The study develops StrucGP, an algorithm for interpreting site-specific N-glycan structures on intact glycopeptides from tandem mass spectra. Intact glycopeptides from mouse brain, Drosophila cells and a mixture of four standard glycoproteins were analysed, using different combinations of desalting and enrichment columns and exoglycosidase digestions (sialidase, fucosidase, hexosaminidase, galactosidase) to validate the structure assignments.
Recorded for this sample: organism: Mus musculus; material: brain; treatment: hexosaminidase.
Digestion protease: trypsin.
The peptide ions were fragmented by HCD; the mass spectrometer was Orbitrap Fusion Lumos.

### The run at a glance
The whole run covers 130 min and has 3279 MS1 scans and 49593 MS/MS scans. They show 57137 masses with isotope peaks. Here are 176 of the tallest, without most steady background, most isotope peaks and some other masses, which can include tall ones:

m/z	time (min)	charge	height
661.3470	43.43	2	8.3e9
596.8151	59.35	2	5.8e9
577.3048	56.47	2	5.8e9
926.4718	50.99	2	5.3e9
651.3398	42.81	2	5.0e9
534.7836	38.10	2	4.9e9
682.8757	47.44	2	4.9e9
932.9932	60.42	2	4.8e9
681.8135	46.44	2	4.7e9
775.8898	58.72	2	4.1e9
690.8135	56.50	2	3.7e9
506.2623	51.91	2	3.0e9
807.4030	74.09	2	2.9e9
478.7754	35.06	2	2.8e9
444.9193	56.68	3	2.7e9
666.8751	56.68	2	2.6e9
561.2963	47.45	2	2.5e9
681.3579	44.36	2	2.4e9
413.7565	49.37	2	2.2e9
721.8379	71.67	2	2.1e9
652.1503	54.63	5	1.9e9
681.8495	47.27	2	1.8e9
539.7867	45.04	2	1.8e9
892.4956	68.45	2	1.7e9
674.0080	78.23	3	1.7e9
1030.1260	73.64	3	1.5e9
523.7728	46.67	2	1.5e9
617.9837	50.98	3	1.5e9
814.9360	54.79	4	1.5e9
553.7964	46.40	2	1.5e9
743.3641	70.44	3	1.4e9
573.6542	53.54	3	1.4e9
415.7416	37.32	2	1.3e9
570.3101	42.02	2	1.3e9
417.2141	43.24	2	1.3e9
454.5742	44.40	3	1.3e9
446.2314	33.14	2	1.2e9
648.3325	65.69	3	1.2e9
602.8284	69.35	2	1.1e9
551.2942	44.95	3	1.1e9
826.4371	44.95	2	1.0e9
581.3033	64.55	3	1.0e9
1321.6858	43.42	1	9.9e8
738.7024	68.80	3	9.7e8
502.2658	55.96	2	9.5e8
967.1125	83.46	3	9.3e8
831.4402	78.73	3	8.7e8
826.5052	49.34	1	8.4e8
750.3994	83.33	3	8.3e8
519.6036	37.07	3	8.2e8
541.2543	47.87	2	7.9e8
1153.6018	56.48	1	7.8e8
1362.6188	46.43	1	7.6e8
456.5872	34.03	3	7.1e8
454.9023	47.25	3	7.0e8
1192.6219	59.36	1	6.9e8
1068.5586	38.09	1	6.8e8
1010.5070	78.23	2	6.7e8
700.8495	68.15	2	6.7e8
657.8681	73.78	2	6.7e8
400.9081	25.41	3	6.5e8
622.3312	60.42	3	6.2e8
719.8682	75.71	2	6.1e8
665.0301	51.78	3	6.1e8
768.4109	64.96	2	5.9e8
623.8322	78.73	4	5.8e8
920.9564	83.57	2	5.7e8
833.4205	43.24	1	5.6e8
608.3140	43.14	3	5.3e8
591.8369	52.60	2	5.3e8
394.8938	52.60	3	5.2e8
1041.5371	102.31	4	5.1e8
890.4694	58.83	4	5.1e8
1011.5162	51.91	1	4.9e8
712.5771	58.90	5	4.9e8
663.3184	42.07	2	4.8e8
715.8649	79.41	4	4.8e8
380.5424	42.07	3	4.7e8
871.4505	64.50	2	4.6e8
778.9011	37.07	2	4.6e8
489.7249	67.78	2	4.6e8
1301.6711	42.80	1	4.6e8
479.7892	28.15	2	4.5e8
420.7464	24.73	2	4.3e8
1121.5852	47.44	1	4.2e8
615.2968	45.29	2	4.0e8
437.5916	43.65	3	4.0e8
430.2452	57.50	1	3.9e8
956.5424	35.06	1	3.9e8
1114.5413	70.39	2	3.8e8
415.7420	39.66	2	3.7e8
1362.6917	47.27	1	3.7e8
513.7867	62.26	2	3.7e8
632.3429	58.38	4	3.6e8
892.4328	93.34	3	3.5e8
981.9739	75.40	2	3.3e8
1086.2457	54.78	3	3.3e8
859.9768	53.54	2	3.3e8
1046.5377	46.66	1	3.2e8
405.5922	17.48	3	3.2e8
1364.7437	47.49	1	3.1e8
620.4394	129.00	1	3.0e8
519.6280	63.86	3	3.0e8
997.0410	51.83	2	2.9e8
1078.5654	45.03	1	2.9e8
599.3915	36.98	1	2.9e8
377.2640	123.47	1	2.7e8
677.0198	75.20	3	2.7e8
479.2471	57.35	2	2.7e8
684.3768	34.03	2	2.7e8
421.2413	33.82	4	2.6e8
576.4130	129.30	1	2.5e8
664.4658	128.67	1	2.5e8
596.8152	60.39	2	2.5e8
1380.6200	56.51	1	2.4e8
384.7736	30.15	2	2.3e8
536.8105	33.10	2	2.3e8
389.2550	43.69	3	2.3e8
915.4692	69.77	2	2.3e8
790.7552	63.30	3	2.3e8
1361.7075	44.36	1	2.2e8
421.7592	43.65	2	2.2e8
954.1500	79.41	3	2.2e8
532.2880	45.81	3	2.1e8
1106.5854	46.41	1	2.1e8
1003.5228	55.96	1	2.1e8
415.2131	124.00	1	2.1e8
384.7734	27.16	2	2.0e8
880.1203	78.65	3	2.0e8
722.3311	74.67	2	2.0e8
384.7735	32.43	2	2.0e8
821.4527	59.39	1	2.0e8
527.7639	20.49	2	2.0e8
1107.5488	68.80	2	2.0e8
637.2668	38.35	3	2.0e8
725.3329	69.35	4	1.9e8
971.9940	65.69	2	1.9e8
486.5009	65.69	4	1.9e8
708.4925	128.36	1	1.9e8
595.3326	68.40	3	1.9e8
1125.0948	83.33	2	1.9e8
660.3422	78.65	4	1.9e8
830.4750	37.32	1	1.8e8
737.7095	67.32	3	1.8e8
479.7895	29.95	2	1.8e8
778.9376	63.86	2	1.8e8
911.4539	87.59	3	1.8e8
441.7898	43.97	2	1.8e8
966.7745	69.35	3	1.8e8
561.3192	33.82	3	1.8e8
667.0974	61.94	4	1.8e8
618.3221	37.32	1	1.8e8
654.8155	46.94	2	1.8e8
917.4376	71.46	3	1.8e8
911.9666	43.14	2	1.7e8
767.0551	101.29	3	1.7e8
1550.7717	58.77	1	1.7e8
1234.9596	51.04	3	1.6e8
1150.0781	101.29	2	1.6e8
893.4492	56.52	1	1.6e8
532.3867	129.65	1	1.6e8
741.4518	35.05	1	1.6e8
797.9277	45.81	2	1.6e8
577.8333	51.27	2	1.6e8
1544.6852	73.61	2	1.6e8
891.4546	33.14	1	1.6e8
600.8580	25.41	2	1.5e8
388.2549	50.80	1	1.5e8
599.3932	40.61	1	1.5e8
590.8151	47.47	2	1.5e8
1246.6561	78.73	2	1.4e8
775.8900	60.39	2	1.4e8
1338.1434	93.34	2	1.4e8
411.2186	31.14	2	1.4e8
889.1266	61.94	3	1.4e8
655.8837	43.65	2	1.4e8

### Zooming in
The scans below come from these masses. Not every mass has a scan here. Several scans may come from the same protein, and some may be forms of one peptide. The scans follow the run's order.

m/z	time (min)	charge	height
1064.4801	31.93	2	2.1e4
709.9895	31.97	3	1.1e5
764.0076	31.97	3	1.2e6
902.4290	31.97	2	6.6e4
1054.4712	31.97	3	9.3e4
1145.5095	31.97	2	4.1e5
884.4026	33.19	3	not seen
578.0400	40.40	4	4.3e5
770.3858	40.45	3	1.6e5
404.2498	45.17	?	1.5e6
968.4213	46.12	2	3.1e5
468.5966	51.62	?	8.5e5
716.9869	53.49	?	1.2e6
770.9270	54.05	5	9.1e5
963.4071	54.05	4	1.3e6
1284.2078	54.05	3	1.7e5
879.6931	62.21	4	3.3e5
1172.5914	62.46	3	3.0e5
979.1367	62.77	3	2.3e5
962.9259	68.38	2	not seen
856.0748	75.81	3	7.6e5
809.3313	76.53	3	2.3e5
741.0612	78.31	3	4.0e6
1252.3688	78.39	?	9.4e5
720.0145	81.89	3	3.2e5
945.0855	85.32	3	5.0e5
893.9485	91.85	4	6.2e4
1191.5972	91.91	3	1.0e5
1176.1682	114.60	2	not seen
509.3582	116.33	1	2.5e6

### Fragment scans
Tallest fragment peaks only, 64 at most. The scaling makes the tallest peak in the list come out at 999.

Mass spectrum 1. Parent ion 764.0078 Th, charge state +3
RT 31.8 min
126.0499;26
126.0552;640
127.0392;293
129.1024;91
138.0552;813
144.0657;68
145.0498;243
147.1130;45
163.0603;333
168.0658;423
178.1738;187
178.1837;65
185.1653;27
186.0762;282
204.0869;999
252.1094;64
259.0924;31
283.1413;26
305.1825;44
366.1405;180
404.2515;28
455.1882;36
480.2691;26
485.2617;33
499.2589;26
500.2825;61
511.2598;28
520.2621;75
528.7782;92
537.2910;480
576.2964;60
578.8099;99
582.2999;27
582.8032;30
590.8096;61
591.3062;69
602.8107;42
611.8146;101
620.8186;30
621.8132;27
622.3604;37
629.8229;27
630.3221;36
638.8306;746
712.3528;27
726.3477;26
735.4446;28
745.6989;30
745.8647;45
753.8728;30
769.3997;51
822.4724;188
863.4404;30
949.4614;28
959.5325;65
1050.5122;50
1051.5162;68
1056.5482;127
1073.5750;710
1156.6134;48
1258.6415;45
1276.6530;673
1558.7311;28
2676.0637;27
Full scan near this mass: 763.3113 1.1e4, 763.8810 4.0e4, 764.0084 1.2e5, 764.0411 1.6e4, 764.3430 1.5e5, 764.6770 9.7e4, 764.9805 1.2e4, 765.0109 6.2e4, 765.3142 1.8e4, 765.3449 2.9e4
Candidate peptides:
1. N[Glycan:HexNAc2Hex5]HSLAFVGTK - 0.90
Source protein: Plexin-A4 (Plxna4, Q80UG2)
Fragment assignments:
oxonium HexNAc: 204.0869
oxonium HexNAc fragment: 138.0552
Y1(2+): 638.8306
Y0: 1073.5750
Y1: 1276.6530
Y0(2+): 537.2910
oxonium HexNAc-2H2O: 168.0658
oxonium HexNAc-H2O: 186.0762
y(8): 822.4724
oxonium HexHexNAc: 366.1405
y(1)-H2O: 129.1024
oxonium HexNAc fragment: 144.0657
y(9): 959.5325
b(2): 252.1094
b(7): 769.3997
y(1): 147.1130
y(3): 305.1825
y(6): 622.3604
y(7): 735.4446
y(4): 404.2515
y(9)(2+): 480.2691

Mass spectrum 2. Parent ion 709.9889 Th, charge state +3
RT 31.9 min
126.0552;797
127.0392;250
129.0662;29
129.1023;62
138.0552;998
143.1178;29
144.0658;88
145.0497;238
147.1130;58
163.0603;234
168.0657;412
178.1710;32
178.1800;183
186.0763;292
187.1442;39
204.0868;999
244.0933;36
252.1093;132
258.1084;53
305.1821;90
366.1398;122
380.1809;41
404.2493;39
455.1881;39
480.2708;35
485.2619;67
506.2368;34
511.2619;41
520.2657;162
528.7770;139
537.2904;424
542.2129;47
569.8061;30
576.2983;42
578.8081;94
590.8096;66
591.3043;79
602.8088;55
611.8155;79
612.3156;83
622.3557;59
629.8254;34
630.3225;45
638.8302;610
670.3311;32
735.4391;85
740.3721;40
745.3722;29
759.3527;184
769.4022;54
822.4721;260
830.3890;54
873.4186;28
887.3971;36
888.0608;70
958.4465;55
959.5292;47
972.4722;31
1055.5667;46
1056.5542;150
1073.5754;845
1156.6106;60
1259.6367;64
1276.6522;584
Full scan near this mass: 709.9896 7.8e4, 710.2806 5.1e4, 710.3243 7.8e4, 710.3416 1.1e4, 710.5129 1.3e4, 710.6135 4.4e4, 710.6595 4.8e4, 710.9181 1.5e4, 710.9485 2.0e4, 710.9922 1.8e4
Candidate peptides:
1. N[Glycan:HexNAc2Hex4]HSLAFVGTK - 0.90
Source protein: Plexin-A4 (Plxna4, Q80UG2)
Fragment assignments:
oxonium HexNAc: 204.0868
oxonium HexNAc fragment: 138.0552
Y0: 1073.5754
Y1(2+): 638.8302
Y1: 1276.6522
Y0(2+): 537.2904
oxonium HexNAc-2H2O: 168.0657
oxonium HexNAc-H2O: 186.0763
y(8): 822.4721
b(2): 252.1093
oxonium HexHexNAc: 366.1398
y(3): 305.1821
oxonium HexNAc fragment: 144.0658
y(7): 735.4391
y(1)-H2O: 129.1023
y(6): 622.3557
y(1): 147.1130
b(7): 769.4022
y(9): 959.5292
Y2(2+): 740.3721
y(4): 404.2493
y(9)(2+): 480.2708
b(5)-NH3: 506.2368
b(6): 670.3311

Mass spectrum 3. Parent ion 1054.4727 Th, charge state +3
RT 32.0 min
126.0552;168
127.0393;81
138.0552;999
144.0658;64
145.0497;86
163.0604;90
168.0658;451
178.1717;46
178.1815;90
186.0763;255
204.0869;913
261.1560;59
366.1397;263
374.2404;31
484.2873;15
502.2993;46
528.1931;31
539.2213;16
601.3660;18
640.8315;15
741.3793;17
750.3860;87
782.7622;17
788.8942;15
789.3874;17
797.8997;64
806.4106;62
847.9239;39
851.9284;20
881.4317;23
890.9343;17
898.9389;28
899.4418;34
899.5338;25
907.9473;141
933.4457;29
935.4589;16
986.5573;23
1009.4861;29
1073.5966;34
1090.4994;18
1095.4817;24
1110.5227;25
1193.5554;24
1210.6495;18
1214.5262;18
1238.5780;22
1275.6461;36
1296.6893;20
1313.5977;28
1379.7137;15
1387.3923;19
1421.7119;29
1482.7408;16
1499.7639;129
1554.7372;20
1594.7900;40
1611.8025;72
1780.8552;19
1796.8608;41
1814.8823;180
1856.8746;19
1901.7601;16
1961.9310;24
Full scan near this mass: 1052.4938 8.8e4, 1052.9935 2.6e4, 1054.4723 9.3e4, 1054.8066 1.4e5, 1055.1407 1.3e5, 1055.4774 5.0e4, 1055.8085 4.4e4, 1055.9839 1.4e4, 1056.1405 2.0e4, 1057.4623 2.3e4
Candidate peptides:
1. EASNHSSGAGLVQINK with an N-glycan of about 1550 Da, composition not settled - 0.90
Source protein: Cation-dependent mannose-6-phosphate receptor (M6pr, P24668)
Fragment assignments:
oxonium HexNAc fragment: 138.0552
oxonium HexNAc: 204.0869
oxonium HexNAc-2H2O: 168.0658
oxonium HexHexNAc: 366.1397
oxonium HexNAc-H2O: 186.0763
Y1: 1814.8823
Y1(2+): 907.9473
Y0: 1611.8025
oxonium HexNAc fragment: 144.0658
Y0(2+): 806.4106
y(2): 261.1560
y(4): 502.2993
y(11): 1073.5966
y(3): 374.2404
oxonium Hex2HexNAc: 528.1931
Y2(2+): 1009.4861
y(9): 899.5338
b(12): 1110.5227
y(10): 986.5573
b(13): 1238.5780
y(5): 601.3660
y(12): 1210.6495
b(5): 539.2213
y(4)-H2O: 484.2873

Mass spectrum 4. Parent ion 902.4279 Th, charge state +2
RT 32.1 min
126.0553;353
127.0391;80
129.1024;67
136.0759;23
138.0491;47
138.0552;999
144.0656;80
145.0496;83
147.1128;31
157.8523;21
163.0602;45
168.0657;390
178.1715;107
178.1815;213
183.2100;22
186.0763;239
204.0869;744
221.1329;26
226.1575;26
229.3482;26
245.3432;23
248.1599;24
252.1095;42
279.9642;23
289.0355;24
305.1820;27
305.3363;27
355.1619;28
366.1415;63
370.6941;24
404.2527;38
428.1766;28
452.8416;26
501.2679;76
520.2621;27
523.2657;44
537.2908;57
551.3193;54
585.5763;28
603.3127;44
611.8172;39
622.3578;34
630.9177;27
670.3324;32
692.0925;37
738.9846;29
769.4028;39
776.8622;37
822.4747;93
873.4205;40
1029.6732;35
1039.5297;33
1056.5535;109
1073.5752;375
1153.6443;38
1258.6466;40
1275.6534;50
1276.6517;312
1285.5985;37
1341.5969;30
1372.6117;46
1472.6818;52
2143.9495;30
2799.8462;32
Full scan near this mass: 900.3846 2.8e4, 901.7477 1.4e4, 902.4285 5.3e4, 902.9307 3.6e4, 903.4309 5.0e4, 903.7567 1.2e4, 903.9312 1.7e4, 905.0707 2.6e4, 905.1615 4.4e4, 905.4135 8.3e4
Candidate peptides:
1. N[Glycan:HexNAc2Hex2]HSLAFVGTK - 0.90
Source protein: Plexin-A4 (Plxna4, Q80UG2)
Fragment assignments:
oxonium HexNAc fragment: 138.0552
oxonium HexNAc: 204.0869
oxonium HexNAc-2H2O: 168.0657
Y0: 1073.5752
Y1: 1276.6517
oxonium HexNAc-H2O: 186.0763
y(8): 822.4747
oxonium HexNAc fragment: 144.0656
y(1)-H2O: 129.1024
oxonium HexHexNAc: 366.1415
Y0(2+): 537.2908
y(5): 551.3193
b(5): 523.2657
b(2): 252.1095
b(7): 769.4028
y(4): 404.2527
y(6): 622.3578
b(6): 670.3324
y(1): 147.1128
y(3): 305.1820
y(2): 248.1599

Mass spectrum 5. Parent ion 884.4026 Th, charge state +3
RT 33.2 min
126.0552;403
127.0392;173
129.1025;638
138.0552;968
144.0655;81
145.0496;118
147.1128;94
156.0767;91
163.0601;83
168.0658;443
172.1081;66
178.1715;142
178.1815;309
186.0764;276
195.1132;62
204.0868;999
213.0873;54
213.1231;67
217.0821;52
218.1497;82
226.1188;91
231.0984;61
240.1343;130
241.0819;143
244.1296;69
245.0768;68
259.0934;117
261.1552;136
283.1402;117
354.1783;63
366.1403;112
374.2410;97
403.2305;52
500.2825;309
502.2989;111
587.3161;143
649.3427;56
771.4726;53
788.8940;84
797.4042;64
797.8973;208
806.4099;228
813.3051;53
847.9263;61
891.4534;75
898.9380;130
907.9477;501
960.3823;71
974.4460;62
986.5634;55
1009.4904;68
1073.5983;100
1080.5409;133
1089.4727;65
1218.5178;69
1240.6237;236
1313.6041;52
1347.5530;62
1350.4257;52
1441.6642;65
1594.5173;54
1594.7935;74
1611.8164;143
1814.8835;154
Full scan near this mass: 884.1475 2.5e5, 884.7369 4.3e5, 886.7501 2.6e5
Candidate peptides:
1. EASNHSSGAGLVQINK with an N-glycan of about 1038 Da, composition not settled, taking the precursor as the M+1 isotope peak - 0.90
Source protein: Cation-dependent mannose-6-phosphate receptor (M6pr, P24668)
Fragment assignments:
oxonium HexNAc: 204.0868
oxonium HexNAc fragment: 138.0552
y(1)-H2O: 129.1025
Y1(2+): 907.9477
oxonium HexNAc-2H2O: 168.0658
oxonium HexNAc-H2O: 186.0764
Y0(2+): 806.4099
Y1: 1814.8835
Y0: 1611.8164
y(2): 261.1552
oxonium HexHexNAc: 366.1403
y(4): 502.2989
y(11): 1073.5983
y(3): 374.2410
y(1): 147.1128
oxonium HexNAc fragment: 144.0655
y(2)-NH3: 244.1296
Y2(2+): 1009.4904
y(10): 986.5634
y(7): 771.4726

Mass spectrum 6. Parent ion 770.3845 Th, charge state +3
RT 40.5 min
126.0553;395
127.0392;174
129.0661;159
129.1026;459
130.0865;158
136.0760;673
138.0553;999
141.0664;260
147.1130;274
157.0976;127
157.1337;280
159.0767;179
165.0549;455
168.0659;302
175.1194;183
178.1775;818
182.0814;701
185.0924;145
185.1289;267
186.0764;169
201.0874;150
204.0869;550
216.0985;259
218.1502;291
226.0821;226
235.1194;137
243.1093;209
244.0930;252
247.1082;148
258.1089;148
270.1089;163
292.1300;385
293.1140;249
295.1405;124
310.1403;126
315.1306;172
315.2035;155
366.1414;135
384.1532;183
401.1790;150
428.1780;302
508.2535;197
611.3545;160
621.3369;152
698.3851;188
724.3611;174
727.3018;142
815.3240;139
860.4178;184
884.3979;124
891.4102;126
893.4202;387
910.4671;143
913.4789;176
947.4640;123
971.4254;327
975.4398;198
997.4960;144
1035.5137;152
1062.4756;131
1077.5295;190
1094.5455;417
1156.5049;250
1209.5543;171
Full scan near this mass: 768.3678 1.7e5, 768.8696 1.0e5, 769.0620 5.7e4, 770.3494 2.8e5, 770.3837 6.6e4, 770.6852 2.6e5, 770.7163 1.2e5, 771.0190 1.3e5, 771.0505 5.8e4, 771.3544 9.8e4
Candidate peptides:
1. ALADHLLHTQPHDGAAAGDAEAK - 0.90
Source protein: Tripeptidyl-peptidase 2 (Tpp2, Q64514)
Fragment assignments:
y(1)-H2O: 129.1026
y(2): 218.1502
a(2): 157.1337
y(1): 147.1130
b(2): 185.1289
y(11): 975.4398
b(5): 508.2535
y(10): 860.4178
y(13): 1209.5543
y(1)-NH3: 130.0865
b(6): 621.3369

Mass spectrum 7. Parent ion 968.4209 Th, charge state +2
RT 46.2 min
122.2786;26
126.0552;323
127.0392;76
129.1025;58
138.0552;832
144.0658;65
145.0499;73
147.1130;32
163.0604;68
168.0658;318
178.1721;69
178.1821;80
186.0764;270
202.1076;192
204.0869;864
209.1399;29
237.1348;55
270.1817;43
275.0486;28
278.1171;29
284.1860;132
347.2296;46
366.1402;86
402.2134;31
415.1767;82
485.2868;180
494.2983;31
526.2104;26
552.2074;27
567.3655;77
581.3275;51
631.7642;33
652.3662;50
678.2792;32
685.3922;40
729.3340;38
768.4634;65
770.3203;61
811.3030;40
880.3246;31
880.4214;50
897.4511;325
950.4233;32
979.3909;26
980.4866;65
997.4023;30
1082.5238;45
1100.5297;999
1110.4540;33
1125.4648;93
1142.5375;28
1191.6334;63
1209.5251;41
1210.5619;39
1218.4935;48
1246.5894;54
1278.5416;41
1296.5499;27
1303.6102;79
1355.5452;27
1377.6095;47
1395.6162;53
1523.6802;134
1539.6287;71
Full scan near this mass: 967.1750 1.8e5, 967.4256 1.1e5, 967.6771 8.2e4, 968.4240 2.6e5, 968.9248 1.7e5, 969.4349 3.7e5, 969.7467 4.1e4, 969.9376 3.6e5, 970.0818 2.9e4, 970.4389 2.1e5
Candidate peptides:
1. MN[Glycan:HexNAc2Hex3Fuc1]ASFSLK - 0.90
Source protein: Ectonucleotide pyrophosphatase/phosphodiesterase family member 1 (Enpp1, P06802)
Fragment assignments:
Y1: 1100.5297
oxonium HexNAc: 204.0869
oxonium HexNAc fragment: 138.0552
Y0: 897.4511
oxonium HexNAc-2H2O: 168.0658
oxonium HexNAc-H2O: 186.0764
oxonium HexHexNAc: 366.1402
Y2: 1303.6102
oxonium HexNAc fragment: 144.0658
y(1)-H2O: 129.1025
Y1+Fuc: 1246.5894
y(5): 581.3275
y(6): 652.3662
y(3): 347.2296
y(1): 147.1130
y(4): 494.2983

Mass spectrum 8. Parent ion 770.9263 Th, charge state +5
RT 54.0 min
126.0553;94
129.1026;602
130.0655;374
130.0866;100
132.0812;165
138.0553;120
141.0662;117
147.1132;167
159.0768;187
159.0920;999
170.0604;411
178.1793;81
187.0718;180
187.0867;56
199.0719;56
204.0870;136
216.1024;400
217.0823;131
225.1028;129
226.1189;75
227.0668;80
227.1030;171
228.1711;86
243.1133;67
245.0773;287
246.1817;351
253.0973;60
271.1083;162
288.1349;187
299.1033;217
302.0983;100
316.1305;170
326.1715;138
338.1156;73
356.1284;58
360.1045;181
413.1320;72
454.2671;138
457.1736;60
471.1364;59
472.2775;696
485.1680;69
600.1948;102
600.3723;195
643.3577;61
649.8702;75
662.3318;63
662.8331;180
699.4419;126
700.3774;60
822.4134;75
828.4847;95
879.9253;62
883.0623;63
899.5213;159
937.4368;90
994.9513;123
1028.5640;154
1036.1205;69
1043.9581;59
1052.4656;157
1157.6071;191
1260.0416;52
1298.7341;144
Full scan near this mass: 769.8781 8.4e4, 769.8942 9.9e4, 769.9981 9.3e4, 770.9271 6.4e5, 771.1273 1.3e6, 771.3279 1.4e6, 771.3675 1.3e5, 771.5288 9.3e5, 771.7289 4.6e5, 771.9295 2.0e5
Candidate peptides:
1. WEGEDEDEDVKDNWDDDDDENKEEAEVKPEVK - 0.99
Source protein: Eukaryotic translation initiation factor 3 subunit J-A (Eif3j1, Q3UGC7) (or a close relative)
Fragment assignments:
imm. W: 159.0920
y(4): 472.2775
y(1)-H2O: 129.1026
y(2): 246.1817
internal ED: 245.0773
y(5): 600.3723
y(10): 1157.6071
internal EG-CO: 159.0768
a(2): 288.1349
internal DED: 360.1045
internal EG: 187.0718
internal PE: 227.1030
b(2): 316.1305
y(1): 147.1132
y(8): 899.5213
y(18)(2+): 1052.4656
y(9): 1028.5640
internal PEV: 326.1715
y(4)-H2O: 454.2671
internal ED-CO: 217.0823
y(6): 699.4419
y(17)(2+): 994.9513
internal GED: 302.0983
y(1)-NH3: 130.0866
y(7): 828.4847
y(16)(2+): 937.4368
y(2)-H2O: 228.1711
internal ED-H2O: 227.0668
y(14)(2+): 822.4134
y(22)(3+): 883.0623
y(15)(2+): 879.9253
y(11)(2+): 643.3577
y(12)(2+): 700.3774
y(18)-NH3(2+): 1043.9581
y(21)(2+): 1260.0416

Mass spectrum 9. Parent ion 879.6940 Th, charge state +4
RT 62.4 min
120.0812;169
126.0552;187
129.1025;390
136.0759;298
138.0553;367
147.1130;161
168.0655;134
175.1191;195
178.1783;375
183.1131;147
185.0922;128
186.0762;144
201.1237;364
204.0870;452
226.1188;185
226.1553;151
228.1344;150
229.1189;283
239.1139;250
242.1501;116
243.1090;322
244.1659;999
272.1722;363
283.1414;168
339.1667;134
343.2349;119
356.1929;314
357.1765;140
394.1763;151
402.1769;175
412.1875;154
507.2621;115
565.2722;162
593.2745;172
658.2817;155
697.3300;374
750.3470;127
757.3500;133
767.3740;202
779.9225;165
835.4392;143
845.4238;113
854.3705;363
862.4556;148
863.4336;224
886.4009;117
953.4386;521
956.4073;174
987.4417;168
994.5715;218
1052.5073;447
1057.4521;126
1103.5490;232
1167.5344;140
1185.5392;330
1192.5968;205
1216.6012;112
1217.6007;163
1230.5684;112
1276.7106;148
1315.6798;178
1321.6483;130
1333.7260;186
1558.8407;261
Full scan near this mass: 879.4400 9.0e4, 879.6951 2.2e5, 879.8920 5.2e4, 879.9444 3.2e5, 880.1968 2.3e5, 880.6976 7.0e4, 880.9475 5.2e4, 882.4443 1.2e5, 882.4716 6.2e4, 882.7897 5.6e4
Candidate peptides:
1. KFGDDYQVVTTSSSGSGLQPQGPGQGPQQQLVPK - 0.90
Source protein: G protein-activated inward rectifier potassium channel 1 (Kcnj3, P63250)
Fragment assignments:
y(2): 244.1659
b(8): 953.4386
b(9): 1052.5073
y(1)-H2O: 129.1025
b(7): 854.3705
internal GQG: 243.1090
imm. Y: 136.0759
y(15): 1558.8407
y(9): 994.5715
y(13): 1333.7260
imm. F: 120.0812
internal PQG: 283.1414
y(15)(2+): 779.9225
internal PQGPGQ: 565.2722
y(1): 147.1130
y(2)-H2O: 226.1553
y(12): 1276.7106
y(16)-NH3(2+): 835.4392
y(3): 343.2349

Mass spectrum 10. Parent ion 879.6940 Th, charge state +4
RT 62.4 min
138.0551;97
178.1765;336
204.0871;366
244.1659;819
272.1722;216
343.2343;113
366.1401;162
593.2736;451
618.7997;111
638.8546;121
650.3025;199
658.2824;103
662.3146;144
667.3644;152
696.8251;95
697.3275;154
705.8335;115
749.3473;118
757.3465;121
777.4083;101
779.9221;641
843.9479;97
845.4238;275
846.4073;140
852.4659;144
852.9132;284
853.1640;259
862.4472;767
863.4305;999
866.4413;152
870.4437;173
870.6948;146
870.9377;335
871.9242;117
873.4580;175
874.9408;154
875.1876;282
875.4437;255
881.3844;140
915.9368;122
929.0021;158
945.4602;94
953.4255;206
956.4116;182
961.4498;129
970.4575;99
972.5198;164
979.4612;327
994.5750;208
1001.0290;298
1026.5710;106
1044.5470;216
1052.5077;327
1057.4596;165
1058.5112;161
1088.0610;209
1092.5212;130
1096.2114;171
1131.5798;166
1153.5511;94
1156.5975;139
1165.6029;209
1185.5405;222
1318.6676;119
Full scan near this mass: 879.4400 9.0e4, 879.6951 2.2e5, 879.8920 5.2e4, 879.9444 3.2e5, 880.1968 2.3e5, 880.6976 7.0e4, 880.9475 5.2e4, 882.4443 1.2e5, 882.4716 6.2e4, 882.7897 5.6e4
Same precursor as scan 9 and at about the same time. Recurring here: scan 9's b(9), y(2), y(3), y(9) and y(15)(2+).
Candidate peptides:
1. KFGDDYQVVTTSSSGSGLQPQGPGQGPQQQLVPK - 0.90
Source protein: G protein-activated inward rectifier potassium channel 1 (Kcnj3, P63250)
Fragment assignments:
y(2): 244.1659
y(15)(2+): 779.9221
b(19)(2+): 979.4612
b(9): 1052.5077
y(20)(2+): 1001.0290
precursor-H2O(4+): 875.1876
precursor-H2O(4+)+i: 875.4437
y(21)(2+): 1044.5470
y(22)(2+): 1088.0610
y(9): 994.5750
y(23)(2+): 1131.5798
y(19)(2+): 972.5198
y(18)(2+): 929.0021
y(13)(2+): 667.3644
b(12)-H2O(2+): 662.3146
y(12)(2+): 638.8546
b(14)-H2O(2+): 749.3473
b(13)-H2O(2+): 705.8335
y(3): 343.2343
b(11)-H2O(2+): 618.7997
b(19)-H2O(2+): 970.4575
y(16)(2+): 843.9479
b(10): 1153.5511

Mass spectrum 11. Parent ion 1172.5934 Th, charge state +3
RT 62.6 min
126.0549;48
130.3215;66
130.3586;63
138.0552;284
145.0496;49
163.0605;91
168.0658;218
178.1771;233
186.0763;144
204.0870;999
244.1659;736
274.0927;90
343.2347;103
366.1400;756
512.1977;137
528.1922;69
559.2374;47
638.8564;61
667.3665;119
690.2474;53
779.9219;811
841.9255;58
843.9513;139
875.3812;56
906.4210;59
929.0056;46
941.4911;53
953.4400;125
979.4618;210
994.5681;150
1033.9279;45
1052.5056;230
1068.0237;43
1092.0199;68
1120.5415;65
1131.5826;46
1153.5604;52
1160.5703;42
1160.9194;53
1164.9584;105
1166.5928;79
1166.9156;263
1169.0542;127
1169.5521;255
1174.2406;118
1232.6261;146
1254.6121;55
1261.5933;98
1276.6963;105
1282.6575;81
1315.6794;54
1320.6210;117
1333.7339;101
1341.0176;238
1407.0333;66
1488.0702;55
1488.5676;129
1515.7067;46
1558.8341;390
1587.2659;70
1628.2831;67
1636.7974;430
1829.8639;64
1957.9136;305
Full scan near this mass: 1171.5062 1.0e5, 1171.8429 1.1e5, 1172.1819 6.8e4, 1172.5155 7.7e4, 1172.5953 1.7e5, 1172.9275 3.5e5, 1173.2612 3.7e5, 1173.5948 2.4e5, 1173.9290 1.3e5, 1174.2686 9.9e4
Same neutral mass as scan 9, at another charge and at about the same time. The peaks in common include that scan's b(9), y(2), y(3), y(9), y(12), y(13), y(15) and y(15)(2+).
Candidate peptides:
1. KFGDDYQVVTTSSSGSGLQPQGPGQGPQQQLVPK - 0.90
Source protein: G protein-activated inward rectifier potassium channel 1 (Kcnj3, P63250)
Fragment assignments:
y(15)(2+): 779.9219
y(2): 244.1659
b(32)(2+): 1636.7974
y(15): 1558.8341
b(19): 1957.9136
precursor-NH3(3+): 1166.9156
b(23)(2+)+i: 1169.5521
b(9): 1052.5056
b(19)(2+): 979.4618
y(9): 994.5681
y(25)(2+): 1232.6261
y(16)(2+): 843.9513
b(23)(2+): 1169.0542
b(8): 953.4400
y(13)(2+): 667.3665
y(12): 1276.6963
y(3): 343.2347
y(13): 1333.7339
b(25)(2+): 1261.5933
precursor-H2O(3+): 1166.5928
b(31)(2+): 1587.2659
b(21)(2+): 1092.0199
b(32)-NH3(2+): 1628.2831
b(18): 1829.8639
y(12)(2+): 638.8564
b(18)-H2O(2+): 906.4210
b(11): 1254.6121
b(10): 1153.5604
y(23)(2+): 1131.5826
b(14): 1515.7067
y(18)(2+): 929.0056

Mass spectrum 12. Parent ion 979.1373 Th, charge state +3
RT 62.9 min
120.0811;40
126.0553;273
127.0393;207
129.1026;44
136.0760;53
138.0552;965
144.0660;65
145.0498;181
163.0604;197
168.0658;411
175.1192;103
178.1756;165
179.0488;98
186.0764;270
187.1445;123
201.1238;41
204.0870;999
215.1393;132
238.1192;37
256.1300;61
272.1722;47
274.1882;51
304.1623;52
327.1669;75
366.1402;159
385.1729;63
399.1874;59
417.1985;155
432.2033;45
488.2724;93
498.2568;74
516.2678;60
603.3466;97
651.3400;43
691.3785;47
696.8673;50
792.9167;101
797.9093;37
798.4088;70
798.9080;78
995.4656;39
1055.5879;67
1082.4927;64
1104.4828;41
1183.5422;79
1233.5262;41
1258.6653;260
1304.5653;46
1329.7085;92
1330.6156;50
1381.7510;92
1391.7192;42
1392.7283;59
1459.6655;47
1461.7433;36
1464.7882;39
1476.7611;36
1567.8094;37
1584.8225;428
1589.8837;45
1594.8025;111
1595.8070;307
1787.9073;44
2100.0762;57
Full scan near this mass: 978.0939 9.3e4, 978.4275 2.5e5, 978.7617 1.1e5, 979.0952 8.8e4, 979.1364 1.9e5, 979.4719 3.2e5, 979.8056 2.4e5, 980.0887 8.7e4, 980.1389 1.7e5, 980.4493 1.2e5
Candidate peptides: no confident match

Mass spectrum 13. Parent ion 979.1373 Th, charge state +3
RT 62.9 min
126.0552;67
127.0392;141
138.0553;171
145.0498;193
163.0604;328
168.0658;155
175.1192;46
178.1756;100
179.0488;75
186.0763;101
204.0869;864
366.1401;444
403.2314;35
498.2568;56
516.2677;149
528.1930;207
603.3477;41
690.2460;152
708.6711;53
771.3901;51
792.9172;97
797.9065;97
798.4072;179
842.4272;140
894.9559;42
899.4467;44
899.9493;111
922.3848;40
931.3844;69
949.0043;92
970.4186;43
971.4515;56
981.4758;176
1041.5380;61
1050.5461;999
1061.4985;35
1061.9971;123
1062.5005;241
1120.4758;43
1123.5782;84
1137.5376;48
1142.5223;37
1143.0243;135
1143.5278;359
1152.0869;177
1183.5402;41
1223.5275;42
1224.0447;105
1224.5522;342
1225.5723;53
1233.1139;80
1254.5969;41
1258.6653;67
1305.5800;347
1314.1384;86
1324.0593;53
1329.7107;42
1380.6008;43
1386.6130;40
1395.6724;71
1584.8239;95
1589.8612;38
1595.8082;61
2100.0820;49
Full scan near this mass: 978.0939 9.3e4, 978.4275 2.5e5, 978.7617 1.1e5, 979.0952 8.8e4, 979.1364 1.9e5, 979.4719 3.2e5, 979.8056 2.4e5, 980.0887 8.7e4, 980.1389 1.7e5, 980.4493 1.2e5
Candidate peptides:
1. TLSDVPSAAPQN[Glycan:HexNAc2Hex3Fuc1]LSLEVR - 0.90
Source protein: Neogenin (Neo1, P97798)
Fragment assignments:
Y1(2+): 1050.5461
oxonium HexNAc: 204.0869
oxonium HexHexNAc: 366.1401
oxonium Hex2HexNAc: 528.1930
Y2(2+): 1152.0869
oxonium HexNAc fragment: 138.0553
oxonium HexNAc-2H2O: 168.0658
b(5): 516.2677
b(9): 842.4272
oxonium HexNAc-H2O: 186.0763
Y0(2+): 949.0043
Y4(2+): 1314.1384
Y1+Fuc(2+): 1123.5782
Y3(2+): 1233.1139
b(5)-H2O: 498.2568
b(8): 771.3901
Y1: 2100.0820
y(1): 175.1192
y(5): 603.3477
y(3): 403.2314

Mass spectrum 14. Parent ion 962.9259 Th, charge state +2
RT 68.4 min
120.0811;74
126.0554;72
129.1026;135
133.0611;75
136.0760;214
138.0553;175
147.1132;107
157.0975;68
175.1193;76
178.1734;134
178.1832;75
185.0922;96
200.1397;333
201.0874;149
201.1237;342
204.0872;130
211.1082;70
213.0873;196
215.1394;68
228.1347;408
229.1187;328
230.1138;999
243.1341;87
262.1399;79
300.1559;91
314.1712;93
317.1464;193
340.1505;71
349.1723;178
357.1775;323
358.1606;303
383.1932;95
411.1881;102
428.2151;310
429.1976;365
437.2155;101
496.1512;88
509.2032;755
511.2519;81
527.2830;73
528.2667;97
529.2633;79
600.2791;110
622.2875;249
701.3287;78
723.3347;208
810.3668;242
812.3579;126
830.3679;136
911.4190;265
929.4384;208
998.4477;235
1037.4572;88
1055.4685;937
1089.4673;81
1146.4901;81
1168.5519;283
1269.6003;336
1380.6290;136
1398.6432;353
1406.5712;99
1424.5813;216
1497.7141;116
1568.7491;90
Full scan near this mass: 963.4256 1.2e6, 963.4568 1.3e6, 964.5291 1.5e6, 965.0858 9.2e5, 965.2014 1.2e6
Candidate peptides:
1. EGLHYTEVC[Carbamidomethyl]GYDIASPN - 0.99
Source protein: Tripeptidyl-peptidase 2 (Tpp2, Q64514)
Fragment assignments:
y(2): 230.1138
b(8)-H2O: 911.4190
b(12): 1424.5813
imm. Y: 136.0760
b(8): 929.4384
y(2)-NH3: 213.0873
y(3): 317.1464
b(7): 830.3679
b(7)-H2O: 812.3579
b(5): 600.2791
b(4): 437.2155
b(12)-H2O: 1406.5712
b(3): 300.1559
internal C[Carbamidomethyl]GYD: 496.1512
b(9): 1089.4673
b(10): 1146.4901
b(6): 701.3287
y(1): 133.0611

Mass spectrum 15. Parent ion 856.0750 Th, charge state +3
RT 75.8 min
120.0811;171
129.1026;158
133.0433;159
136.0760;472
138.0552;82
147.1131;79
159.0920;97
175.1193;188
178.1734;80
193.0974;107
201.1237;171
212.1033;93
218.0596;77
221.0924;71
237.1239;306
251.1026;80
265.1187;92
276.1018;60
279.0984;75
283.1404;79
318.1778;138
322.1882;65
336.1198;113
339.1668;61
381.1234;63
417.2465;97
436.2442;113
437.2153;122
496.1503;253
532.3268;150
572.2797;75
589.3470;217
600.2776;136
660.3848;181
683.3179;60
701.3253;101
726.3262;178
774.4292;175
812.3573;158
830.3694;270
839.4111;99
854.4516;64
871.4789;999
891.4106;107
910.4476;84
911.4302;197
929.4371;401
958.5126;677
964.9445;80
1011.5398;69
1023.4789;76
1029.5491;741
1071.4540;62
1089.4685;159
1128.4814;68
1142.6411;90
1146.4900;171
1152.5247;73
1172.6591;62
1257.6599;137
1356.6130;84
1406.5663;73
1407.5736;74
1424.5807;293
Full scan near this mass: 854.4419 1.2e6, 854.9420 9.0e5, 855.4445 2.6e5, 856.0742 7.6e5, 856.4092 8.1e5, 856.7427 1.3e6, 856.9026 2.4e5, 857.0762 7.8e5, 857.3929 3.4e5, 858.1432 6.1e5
Relative to scan 14, this peptide measures about 641.37 Da heavier. Recurring here: scan 14's b(4), b(5), b(6), b(7), b(8), b(9), b(10) and b(12). Moved by the same mass: that scan's y(1) to 774.4292 (y(7) here), y(2) to 871.4789 (y(8) here), y(3) to 958.5126 (y(9) here).
Candidate peptides:
1. EGLHYTEVC[Carbamidomethyl]GYDIASPNAGPLFR - 0.99
Source protein: Tripeptidyl-peptidase 2 (Tpp2, Q64514)
Fragment assignments:
y(8): 871.4789
y(10): 1029.5491
y(9): 958.5126
imm. Y: 136.0760
b(8): 929.4371
internal YT-CO: 237.1239
b(12): 1424.5807
b(7): 830.3694
internal C[Carbamidomethyl]GYD: 496.1503
y(5): 589.3470
b(8)-H2O: 911.4302
y(1): 175.1193
y(6): 660.3848
y(7): 774.4292
b(10): 1146.4900
imm. F: 120.0811
imm. C(cam): 133.0433
b(9): 1089.4685
b(7)-H2O: 812.3573
y(4): 532.3268
y(12): 1257.6599
b(5): 600.2776
b(4): 437.2153
y(8)(2+): 436.2442
internal GYD: 336.1198
internal GY-CO: 193.0974
b(6): 701.3253
internal PN: 212.1033
internal YT: 265.1187
y(11): 1142.6411
internal YD-CO: 251.1026
internal PNA: 283.1404
internal C[Carbamidomethyl]G: 218.0596
a(5): 572.2797
internal YD: 279.0984
b(12)-H2O+i: 1407.5736
b(12)-H2O: 1406.5663
internal GY: 221.0924
y(10)-H2O: 1011.5398
b(10)-H2O: 1128.4814
y(2): 322.1882
y(8)-NH3: 854.4516
internal C[Carbamidomethyl]GY: 381.1234
b(9)-H2O: 1071.4540
b(6)-H2O: 683.3179

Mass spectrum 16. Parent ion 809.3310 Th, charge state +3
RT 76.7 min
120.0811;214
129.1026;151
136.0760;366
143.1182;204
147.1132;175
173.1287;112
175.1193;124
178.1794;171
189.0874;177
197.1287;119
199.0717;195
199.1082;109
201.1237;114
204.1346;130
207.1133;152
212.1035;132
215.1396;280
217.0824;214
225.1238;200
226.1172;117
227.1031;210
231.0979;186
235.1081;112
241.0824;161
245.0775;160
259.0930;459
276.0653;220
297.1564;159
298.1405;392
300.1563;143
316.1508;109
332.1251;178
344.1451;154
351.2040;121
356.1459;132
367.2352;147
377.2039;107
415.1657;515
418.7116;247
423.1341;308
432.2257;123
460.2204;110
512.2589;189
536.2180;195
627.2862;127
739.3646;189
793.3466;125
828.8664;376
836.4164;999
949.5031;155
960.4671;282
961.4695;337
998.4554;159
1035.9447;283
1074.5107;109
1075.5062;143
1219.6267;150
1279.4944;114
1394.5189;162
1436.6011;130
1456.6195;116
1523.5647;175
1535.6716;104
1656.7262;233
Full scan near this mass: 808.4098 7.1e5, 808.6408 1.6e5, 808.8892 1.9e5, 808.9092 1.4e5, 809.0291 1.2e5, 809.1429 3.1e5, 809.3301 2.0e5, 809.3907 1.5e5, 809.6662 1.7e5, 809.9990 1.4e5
Candidate peptides:
1. DTVVEDMLEDEEEEDDRDDK - 0.90
Source protein: Multiple C2 and transmembrane domain-containing protein 1 (Mctp1, E9PV86)
Fragment assignments:
b(3)-H2O: 298.1405
b(2): 217.0824
b(2)-H2O: 199.0717
y(3)(2+): 189.0874
y(1): 147.1132
y(12): 1523.5647
y(11): 1394.5189
y(1)-H2O: 129.1026
y(10): 1279.4944
b(3): 316.1508
Looks chimeric with: DC[Carbamidomethyl]FIVYQGHHGDVGAPMADVILPGAAYTEK, charge 4, m/z 808.64; its peaks: b(2) 276.0653, y(3) 377.2039, b(3) 423.1341, b(4) 536.2180, y(7) 739.3646, y(8) 836.4164, y(9) 949.5031, b(15) 1656.7262

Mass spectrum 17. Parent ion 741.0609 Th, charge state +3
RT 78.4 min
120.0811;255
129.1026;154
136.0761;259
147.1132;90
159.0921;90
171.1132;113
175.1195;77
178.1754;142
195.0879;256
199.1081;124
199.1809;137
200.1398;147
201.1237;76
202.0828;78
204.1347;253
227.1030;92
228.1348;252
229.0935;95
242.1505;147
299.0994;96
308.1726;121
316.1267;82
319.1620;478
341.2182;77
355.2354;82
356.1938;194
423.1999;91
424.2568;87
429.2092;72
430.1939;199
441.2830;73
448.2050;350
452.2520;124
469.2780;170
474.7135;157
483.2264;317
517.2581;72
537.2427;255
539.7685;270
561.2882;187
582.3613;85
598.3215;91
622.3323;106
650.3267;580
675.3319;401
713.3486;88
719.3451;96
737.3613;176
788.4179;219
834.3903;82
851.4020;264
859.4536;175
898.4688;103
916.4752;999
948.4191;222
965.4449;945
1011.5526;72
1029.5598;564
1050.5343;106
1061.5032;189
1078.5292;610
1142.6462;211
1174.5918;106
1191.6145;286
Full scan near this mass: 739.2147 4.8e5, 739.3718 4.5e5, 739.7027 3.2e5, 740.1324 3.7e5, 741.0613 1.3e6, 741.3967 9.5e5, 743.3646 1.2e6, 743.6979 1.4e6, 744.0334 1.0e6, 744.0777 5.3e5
Candidate peptides:
1. GHLDNISNNLLIGAINIEN[Deamidated]GK isolated at M+1 - 0.90
Source protein: Aconitate hydratase, mitochondrial (Aco2, Q99KI0)
Fragment assignments:
y(9): 916.4752
b(9): 965.4449
b(10): 1078.5292
b(6): 650.3267
y(10): 1029.5598
y(3): 319.1620
y(6): 675.3319
y(4): 448.2050
b(9)(2+): 483.2264
b(11): 1191.6145
b(10)(2+): 539.7685
b(8): 851.4020
b(2): 195.0879
b(5): 537.2427
y(2): 204.1347
internal NI: 228.1348
b(9)-NH3: 948.4191
y(7): 788.4179
y(11): 1142.6462
y(4)-H2O: 430.1939
internal GAIN: 356.1938
b(10)-NH3: 1061.5032
y(5): 561.2882
b(7): 737.3613
y(8): 859.4536
b(9)-NH3(2+): 474.7135
y(1)-H2O: 129.1026
internal NI-CO: 200.1398
internal IGA: 242.1505
b(3): 308.1726
internal IG: 171.1132
a(6): 622.3323
a(10): 1050.5343
b(11)-NH3: 1174.5918
y(9)-H2O: 898.4688
b(7)-H2O: 719.3451
internal NN: 229.0935
b(4): 423.1999
y(1): 147.1132
internal SNN: 316.1267
internal LIGA: 355.2354
internal SN: 202.0828
internal NLL: 341.2182
internal IS: 201.1237
y(10)-H2O: 1011.5526
internal NISN: 429.2092

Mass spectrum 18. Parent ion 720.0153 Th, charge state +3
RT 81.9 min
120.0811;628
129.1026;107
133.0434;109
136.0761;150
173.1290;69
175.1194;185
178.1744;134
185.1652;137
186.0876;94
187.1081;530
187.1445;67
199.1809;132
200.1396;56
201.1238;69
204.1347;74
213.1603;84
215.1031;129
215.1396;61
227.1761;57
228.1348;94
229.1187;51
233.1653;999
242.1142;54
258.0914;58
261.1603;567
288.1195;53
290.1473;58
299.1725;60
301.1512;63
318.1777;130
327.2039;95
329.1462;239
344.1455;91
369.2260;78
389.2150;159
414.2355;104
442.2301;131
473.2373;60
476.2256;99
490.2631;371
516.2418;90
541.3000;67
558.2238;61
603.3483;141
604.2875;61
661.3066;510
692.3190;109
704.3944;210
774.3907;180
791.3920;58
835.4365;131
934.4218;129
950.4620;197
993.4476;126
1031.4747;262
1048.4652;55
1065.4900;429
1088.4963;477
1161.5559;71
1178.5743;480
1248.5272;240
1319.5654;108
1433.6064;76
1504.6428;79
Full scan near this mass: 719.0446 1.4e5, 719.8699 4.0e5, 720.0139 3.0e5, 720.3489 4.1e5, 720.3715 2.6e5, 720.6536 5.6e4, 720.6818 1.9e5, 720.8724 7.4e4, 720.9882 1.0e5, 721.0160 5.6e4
Candidate peptides:
1. DVGGIVLANAC[Carbamidomethyl]GPC[Carbamidomethyl]IGQWDR - 0.99
Source protein: Aconitate hydratase, mitochondrial (Aco2, Q99KI0)
Fragment assignments:
a(2): 187.1081
y(5): 661.3066
y(9): 1088.4963
y(8): 1031.4747
y(10): 1248.5272
b(4): 329.1462
y(1): 175.1194
y(6): 774.3907
b(5): 442.2301
y(7): 934.4218
b(2): 215.1031
imm. C(cam): 133.0434
y(11): 1319.5654
a(5): 414.2355
y(3): 476.2256
internal VGGI: 327.2039
internal GGI: 228.1348
y(8)(2+): 516.2418
y(13): 1504.6428
y(12): 1433.6064
b(6): 541.3000
a(4): 301.1512
y(4): 604.2875
internal LAN: 299.1725
y(2): 290.1473
Looks chimeric with: FLLDDMTITANGK, charge 2, m/z 719.87; its peaks: y(2) 204.1347, b(2) 261.1603, y(3) 318.1777, y(4) 389.2150, y(5) 490.2631, y(6) 603.3483, y(7) 704.3944, y(8) 835.4365, y(9) 950.4620, y(10) 1065.4900, y(11) 1178.5743

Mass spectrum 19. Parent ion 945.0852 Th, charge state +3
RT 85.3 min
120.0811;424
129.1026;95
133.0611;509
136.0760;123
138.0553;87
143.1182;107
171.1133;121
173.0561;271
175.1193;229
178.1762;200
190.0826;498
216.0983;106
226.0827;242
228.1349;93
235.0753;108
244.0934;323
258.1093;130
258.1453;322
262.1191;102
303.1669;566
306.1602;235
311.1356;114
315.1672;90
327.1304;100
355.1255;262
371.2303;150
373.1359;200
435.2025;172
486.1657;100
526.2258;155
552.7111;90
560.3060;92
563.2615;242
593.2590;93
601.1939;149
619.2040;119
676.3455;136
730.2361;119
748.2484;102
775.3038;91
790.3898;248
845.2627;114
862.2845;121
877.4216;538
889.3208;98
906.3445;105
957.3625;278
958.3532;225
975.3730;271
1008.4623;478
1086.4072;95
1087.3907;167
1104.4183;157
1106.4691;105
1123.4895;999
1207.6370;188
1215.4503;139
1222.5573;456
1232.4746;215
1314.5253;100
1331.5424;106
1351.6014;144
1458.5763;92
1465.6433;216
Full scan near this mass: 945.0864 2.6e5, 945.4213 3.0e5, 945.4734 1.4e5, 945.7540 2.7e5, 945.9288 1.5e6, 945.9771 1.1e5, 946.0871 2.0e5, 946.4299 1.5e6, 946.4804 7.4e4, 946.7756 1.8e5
Candidate peptides:
1. EAQNTC[Carbamidomethyl]AMLTTFNEVDMSNIQEMR - 0.99
Source protein: Dihydrolipoyllysine-residue succinyltransferase component of 2-oxoglutarate dehydrogenase complex, mitochondrial (Dlst, Q9D2G2)
Fragment assignments:
y(9): 1123.4895
y(7): 877.4216
y(8): 1008.4623
y(10): 1222.5573
imm. F: 120.0811
y(6): 790.3898
y(4): 563.2615
y(2): 306.1602
y(1): 175.1193
y(12): 1465.6433
y(3): 435.2025
b(5)-H2O: 526.2258
y(11): 1351.6014
y(5): 676.3455
b(3)-H2O: 311.1356
b(8): 906.3445
y(9)-NH3: 1106.4691
b(8)-NH3: 889.3208
b(7): 775.3038
internal SNI: 315.1672

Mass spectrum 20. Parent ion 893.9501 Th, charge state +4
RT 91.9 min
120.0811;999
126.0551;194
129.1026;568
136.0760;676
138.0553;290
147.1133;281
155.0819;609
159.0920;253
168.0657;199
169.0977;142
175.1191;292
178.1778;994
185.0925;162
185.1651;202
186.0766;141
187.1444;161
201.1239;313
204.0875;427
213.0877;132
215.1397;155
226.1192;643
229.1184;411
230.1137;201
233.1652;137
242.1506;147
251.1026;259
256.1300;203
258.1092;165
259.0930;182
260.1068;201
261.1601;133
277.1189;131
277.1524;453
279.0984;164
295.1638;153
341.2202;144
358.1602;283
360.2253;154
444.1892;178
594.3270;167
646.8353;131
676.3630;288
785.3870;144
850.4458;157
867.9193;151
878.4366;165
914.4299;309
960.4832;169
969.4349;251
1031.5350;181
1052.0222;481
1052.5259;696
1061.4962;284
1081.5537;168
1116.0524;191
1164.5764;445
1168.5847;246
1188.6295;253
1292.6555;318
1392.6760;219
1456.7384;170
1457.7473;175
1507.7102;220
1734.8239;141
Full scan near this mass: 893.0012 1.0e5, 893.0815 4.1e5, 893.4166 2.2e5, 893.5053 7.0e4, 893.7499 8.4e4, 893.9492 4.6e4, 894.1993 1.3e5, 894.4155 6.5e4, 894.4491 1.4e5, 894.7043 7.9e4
Candidate peptides:
1. VEEIWQEFLAPGAPSAINLDSHSYEITSQNVK - 0.99
Source protein: Regulator of G-protein signaling 6 (Rgs6, Q9Z2H2)
Fragment assignments:
imm. F: 120.0811
y(19)(2+)+i: 1052.5259
imm. Y: 136.0760
internal APG: 226.1192
y(1)-H2O: 129.1026
y(19)(2+): 1052.0222
y(22)(2+): 1164.5764
b(2): 229.1184
a(2): 201.1239
b(7): 914.4299
y(6): 676.3630
b(8): 1061.4962
b(3): 358.1602
y(1): 147.1133
imm. W: 159.0920
y(10): 1168.5847
y(13): 1507.7102
y(12): 1392.6760
internal APS: 256.1300
y(21)(2+): 1116.0524
internal WQE: 444.1892
y(9): 1081.5537
y(3): 360.2253
y(15)(2+): 867.9193
b(6): 785.3870
internal INL: 341.2202
y(15): 1734.8239

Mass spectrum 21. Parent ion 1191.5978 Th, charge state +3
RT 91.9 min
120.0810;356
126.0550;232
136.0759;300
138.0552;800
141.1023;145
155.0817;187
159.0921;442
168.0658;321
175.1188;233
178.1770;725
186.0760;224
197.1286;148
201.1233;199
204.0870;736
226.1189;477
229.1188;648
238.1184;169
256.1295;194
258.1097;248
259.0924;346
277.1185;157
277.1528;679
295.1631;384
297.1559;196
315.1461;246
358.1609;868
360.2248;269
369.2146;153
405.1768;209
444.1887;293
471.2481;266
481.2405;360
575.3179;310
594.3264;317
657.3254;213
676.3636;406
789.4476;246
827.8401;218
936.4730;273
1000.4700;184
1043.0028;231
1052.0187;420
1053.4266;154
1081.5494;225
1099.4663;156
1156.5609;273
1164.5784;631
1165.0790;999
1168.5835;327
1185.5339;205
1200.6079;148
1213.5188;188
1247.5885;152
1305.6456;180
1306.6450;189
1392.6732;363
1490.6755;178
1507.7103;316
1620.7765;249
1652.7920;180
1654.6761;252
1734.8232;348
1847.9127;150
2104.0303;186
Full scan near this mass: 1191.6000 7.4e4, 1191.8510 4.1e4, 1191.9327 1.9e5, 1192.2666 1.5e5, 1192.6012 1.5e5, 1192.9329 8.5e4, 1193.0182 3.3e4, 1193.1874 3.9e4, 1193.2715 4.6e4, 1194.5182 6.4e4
Same neutral mass as scan 20, at another charge and at about the same time. The peaks in common include scan 20's y(6), y(9), y(10), y(12), y(13), y(15), y(19)(2+) and y(22)(2+).
Candidate peptides:
1. VEEIWQEFLAPGAPSAINLDSHSYEITSQNVK - 0.99
Source protein: Regulator of G-protein signaling 6 (Rgs6, Q9Z2H2)
Fragment assignments:
y(22)(2+)+i: 1165.0790
b(3): 358.1609
b(2): 229.1188
y(22)(2+): 1164.5784
internal APG: 226.1189
imm. W: 159.0921
y(19)(2+): 1052.0187
y(6): 676.3636
y(12): 1392.6732
internal PGAPSA: 481.2405
imm. F: 120.0810
y(15): 1734.8232
internal EE: 259.0924
y(10): 1168.5835
y(13): 1507.7103
y(5): 575.3179
imm. Y: 136.0759
internal WQE: 444.1887
b(9)-H2O: 1156.5609
y(3): 360.2248
b(4): 471.2481
y(14): 1620.7765
internal QE: 258.1097
internal WQ: 315.1461
y(7): 789.4476
y(9): 1081.5494
b(5): 657.3254
internal QEF: 405.1768
a(2): 201.1233
internal APGA: 297.1559
internal APS: 256.1295
y(11)+i: 1306.6450
internal PG: 155.0817
y(11): 1305.6456
y(13)-NH3: 1490.6755
internal APS-H2O: 238.1184
internal EF: 277.1185
internal PSAI: 369.2146
y(16): 1847.9127

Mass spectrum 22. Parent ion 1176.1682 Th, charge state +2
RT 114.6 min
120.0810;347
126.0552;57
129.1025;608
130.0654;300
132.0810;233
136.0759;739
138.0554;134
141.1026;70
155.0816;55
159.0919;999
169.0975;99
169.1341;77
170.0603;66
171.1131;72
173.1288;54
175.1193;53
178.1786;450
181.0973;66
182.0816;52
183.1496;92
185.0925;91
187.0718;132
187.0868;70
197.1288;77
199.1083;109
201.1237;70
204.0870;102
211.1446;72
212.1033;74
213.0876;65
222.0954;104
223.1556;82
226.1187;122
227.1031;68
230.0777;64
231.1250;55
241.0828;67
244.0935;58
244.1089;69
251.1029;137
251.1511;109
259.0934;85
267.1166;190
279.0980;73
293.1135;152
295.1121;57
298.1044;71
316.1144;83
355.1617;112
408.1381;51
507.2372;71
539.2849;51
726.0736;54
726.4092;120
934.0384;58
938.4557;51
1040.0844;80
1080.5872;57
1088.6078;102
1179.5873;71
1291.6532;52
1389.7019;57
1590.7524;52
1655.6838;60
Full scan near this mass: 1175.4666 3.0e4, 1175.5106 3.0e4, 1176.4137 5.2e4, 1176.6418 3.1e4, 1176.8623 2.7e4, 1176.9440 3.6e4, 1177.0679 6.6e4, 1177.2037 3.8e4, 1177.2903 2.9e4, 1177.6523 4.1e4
Candidate peptides: no peptide assigned

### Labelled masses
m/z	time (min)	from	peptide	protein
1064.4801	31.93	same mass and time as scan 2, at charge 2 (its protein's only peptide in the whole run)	N[Glycan:HexNAc2Hex4]HSLAFVGTK	Plxna4 (rests on one peptide)
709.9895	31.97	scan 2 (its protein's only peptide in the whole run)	N[Glycan:HexNAc2Hex4]HSLAFVGTK	Plxna4 (rests on one peptide)
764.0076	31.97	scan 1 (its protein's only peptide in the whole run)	N[Glycan:HexNAc2Hex5]HSLAFVGTK	Plxna4 (rests on one peptide)
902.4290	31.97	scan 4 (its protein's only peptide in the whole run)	N[Glycan:HexNAc2Hex2]HSLAFVGTK	Plxna4 (rests on one peptide)
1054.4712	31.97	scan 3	EASNHSSGAGLVQINK, glycosylated (about 1550 Da of glycan, composition uncertain)	M6pr
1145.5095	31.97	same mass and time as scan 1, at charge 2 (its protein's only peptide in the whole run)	N[Glycan:HexNAc2Hex5]HSLAFVGTK	Plxna4 (rests on one peptide)
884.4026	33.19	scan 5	EASNHSSGAGLVQINK, glycosylated (about 1038 Da of glycan, composition uncertain), taking the precursor as the M+1 isotope peak	M6pr
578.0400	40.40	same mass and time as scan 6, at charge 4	ALADHLLHTQPHDGAAAGDAEAK	Tpp2
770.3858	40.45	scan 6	ALADHLLHTQPHDGAAAGDAEAK	Tpp2
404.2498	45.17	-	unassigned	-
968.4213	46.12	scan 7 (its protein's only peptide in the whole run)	MN[Glycan:HexNAc2Hex3Fuc1]ASFSLK	Enpp1 (rests on one peptide)
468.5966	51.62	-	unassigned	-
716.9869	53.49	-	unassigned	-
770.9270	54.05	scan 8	WEGEDEDEDVKDNWDDDDDENKEEAEVKPEVK	Eif3j1 (or a close relative)
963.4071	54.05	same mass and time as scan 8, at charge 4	WEGEDEDEDVKDNWDDDDDENKEEAEVKPEVK	Eif3j1 (or a close relative)
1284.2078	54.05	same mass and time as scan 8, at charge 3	WEGEDEDEDVKDNWDDDDDENKEEAEVKPEVK	Eif3j1 (or a close relative)
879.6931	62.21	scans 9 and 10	KFGDDYQVVTTSSSGSGLQPQGPGQGPQQQLVPK	Kcnj3
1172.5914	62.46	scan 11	KFGDDYQVVTTSSSGSGLQPQGPGQGPQQQLVPK	Kcnj3
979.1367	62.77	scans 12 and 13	TLSDVPSAAPQN[Glycan:HexNAc2Hex3Fuc1]LSLEVR	Neo1
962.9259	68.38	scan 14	EGLHYTEVC[Carbamidomethyl]GYDIASPN	Tpp2
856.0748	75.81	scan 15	EGLHYTEVC[Carbamidomethyl]GYDIASPNAGPLFR	Tpp2
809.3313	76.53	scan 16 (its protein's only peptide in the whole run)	DTVVEDMLEDEEEEDDRDDK	Mctp1 (rests on one peptide)
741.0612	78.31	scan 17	GHLDNISNNLLIGAINIEN[Deamidated]GK isolated at M+1	Aco2
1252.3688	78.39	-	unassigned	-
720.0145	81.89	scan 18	DVGGIVLANAC[Carbamidomethyl]GPC[Carbamidomethyl]IGQWDR	Aco2
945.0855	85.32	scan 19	EAQNTC[Carbamidomethyl]AMLTTFNEVDMSNIQEMR	Dlst
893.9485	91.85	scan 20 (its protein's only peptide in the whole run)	VEEIWQEFLAPGAPSAINLDSHSYEITSQNVK	Rgs6 (rests on one peptide)
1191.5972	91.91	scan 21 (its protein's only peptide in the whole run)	VEEIWQEFLAPGAPSAINLDSHSYEITSQNVK	Rgs6 (rests on one peptide)
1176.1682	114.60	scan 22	unassigned	-
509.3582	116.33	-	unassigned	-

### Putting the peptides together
- Scans 6, 14 and 15: 3 peptides of Tripeptidyl-peptidase 2 (Tpp2, Q64514). These scans cover residues 606-628 and 1143-1165 of its 1262 residues.
- Scans 17 and 18: 2 peptides of Aconitate hydratase, mitochondrial (Aco2, Q99KI0). These scans cover residues 438-457 and 608-628 of its 780 residues.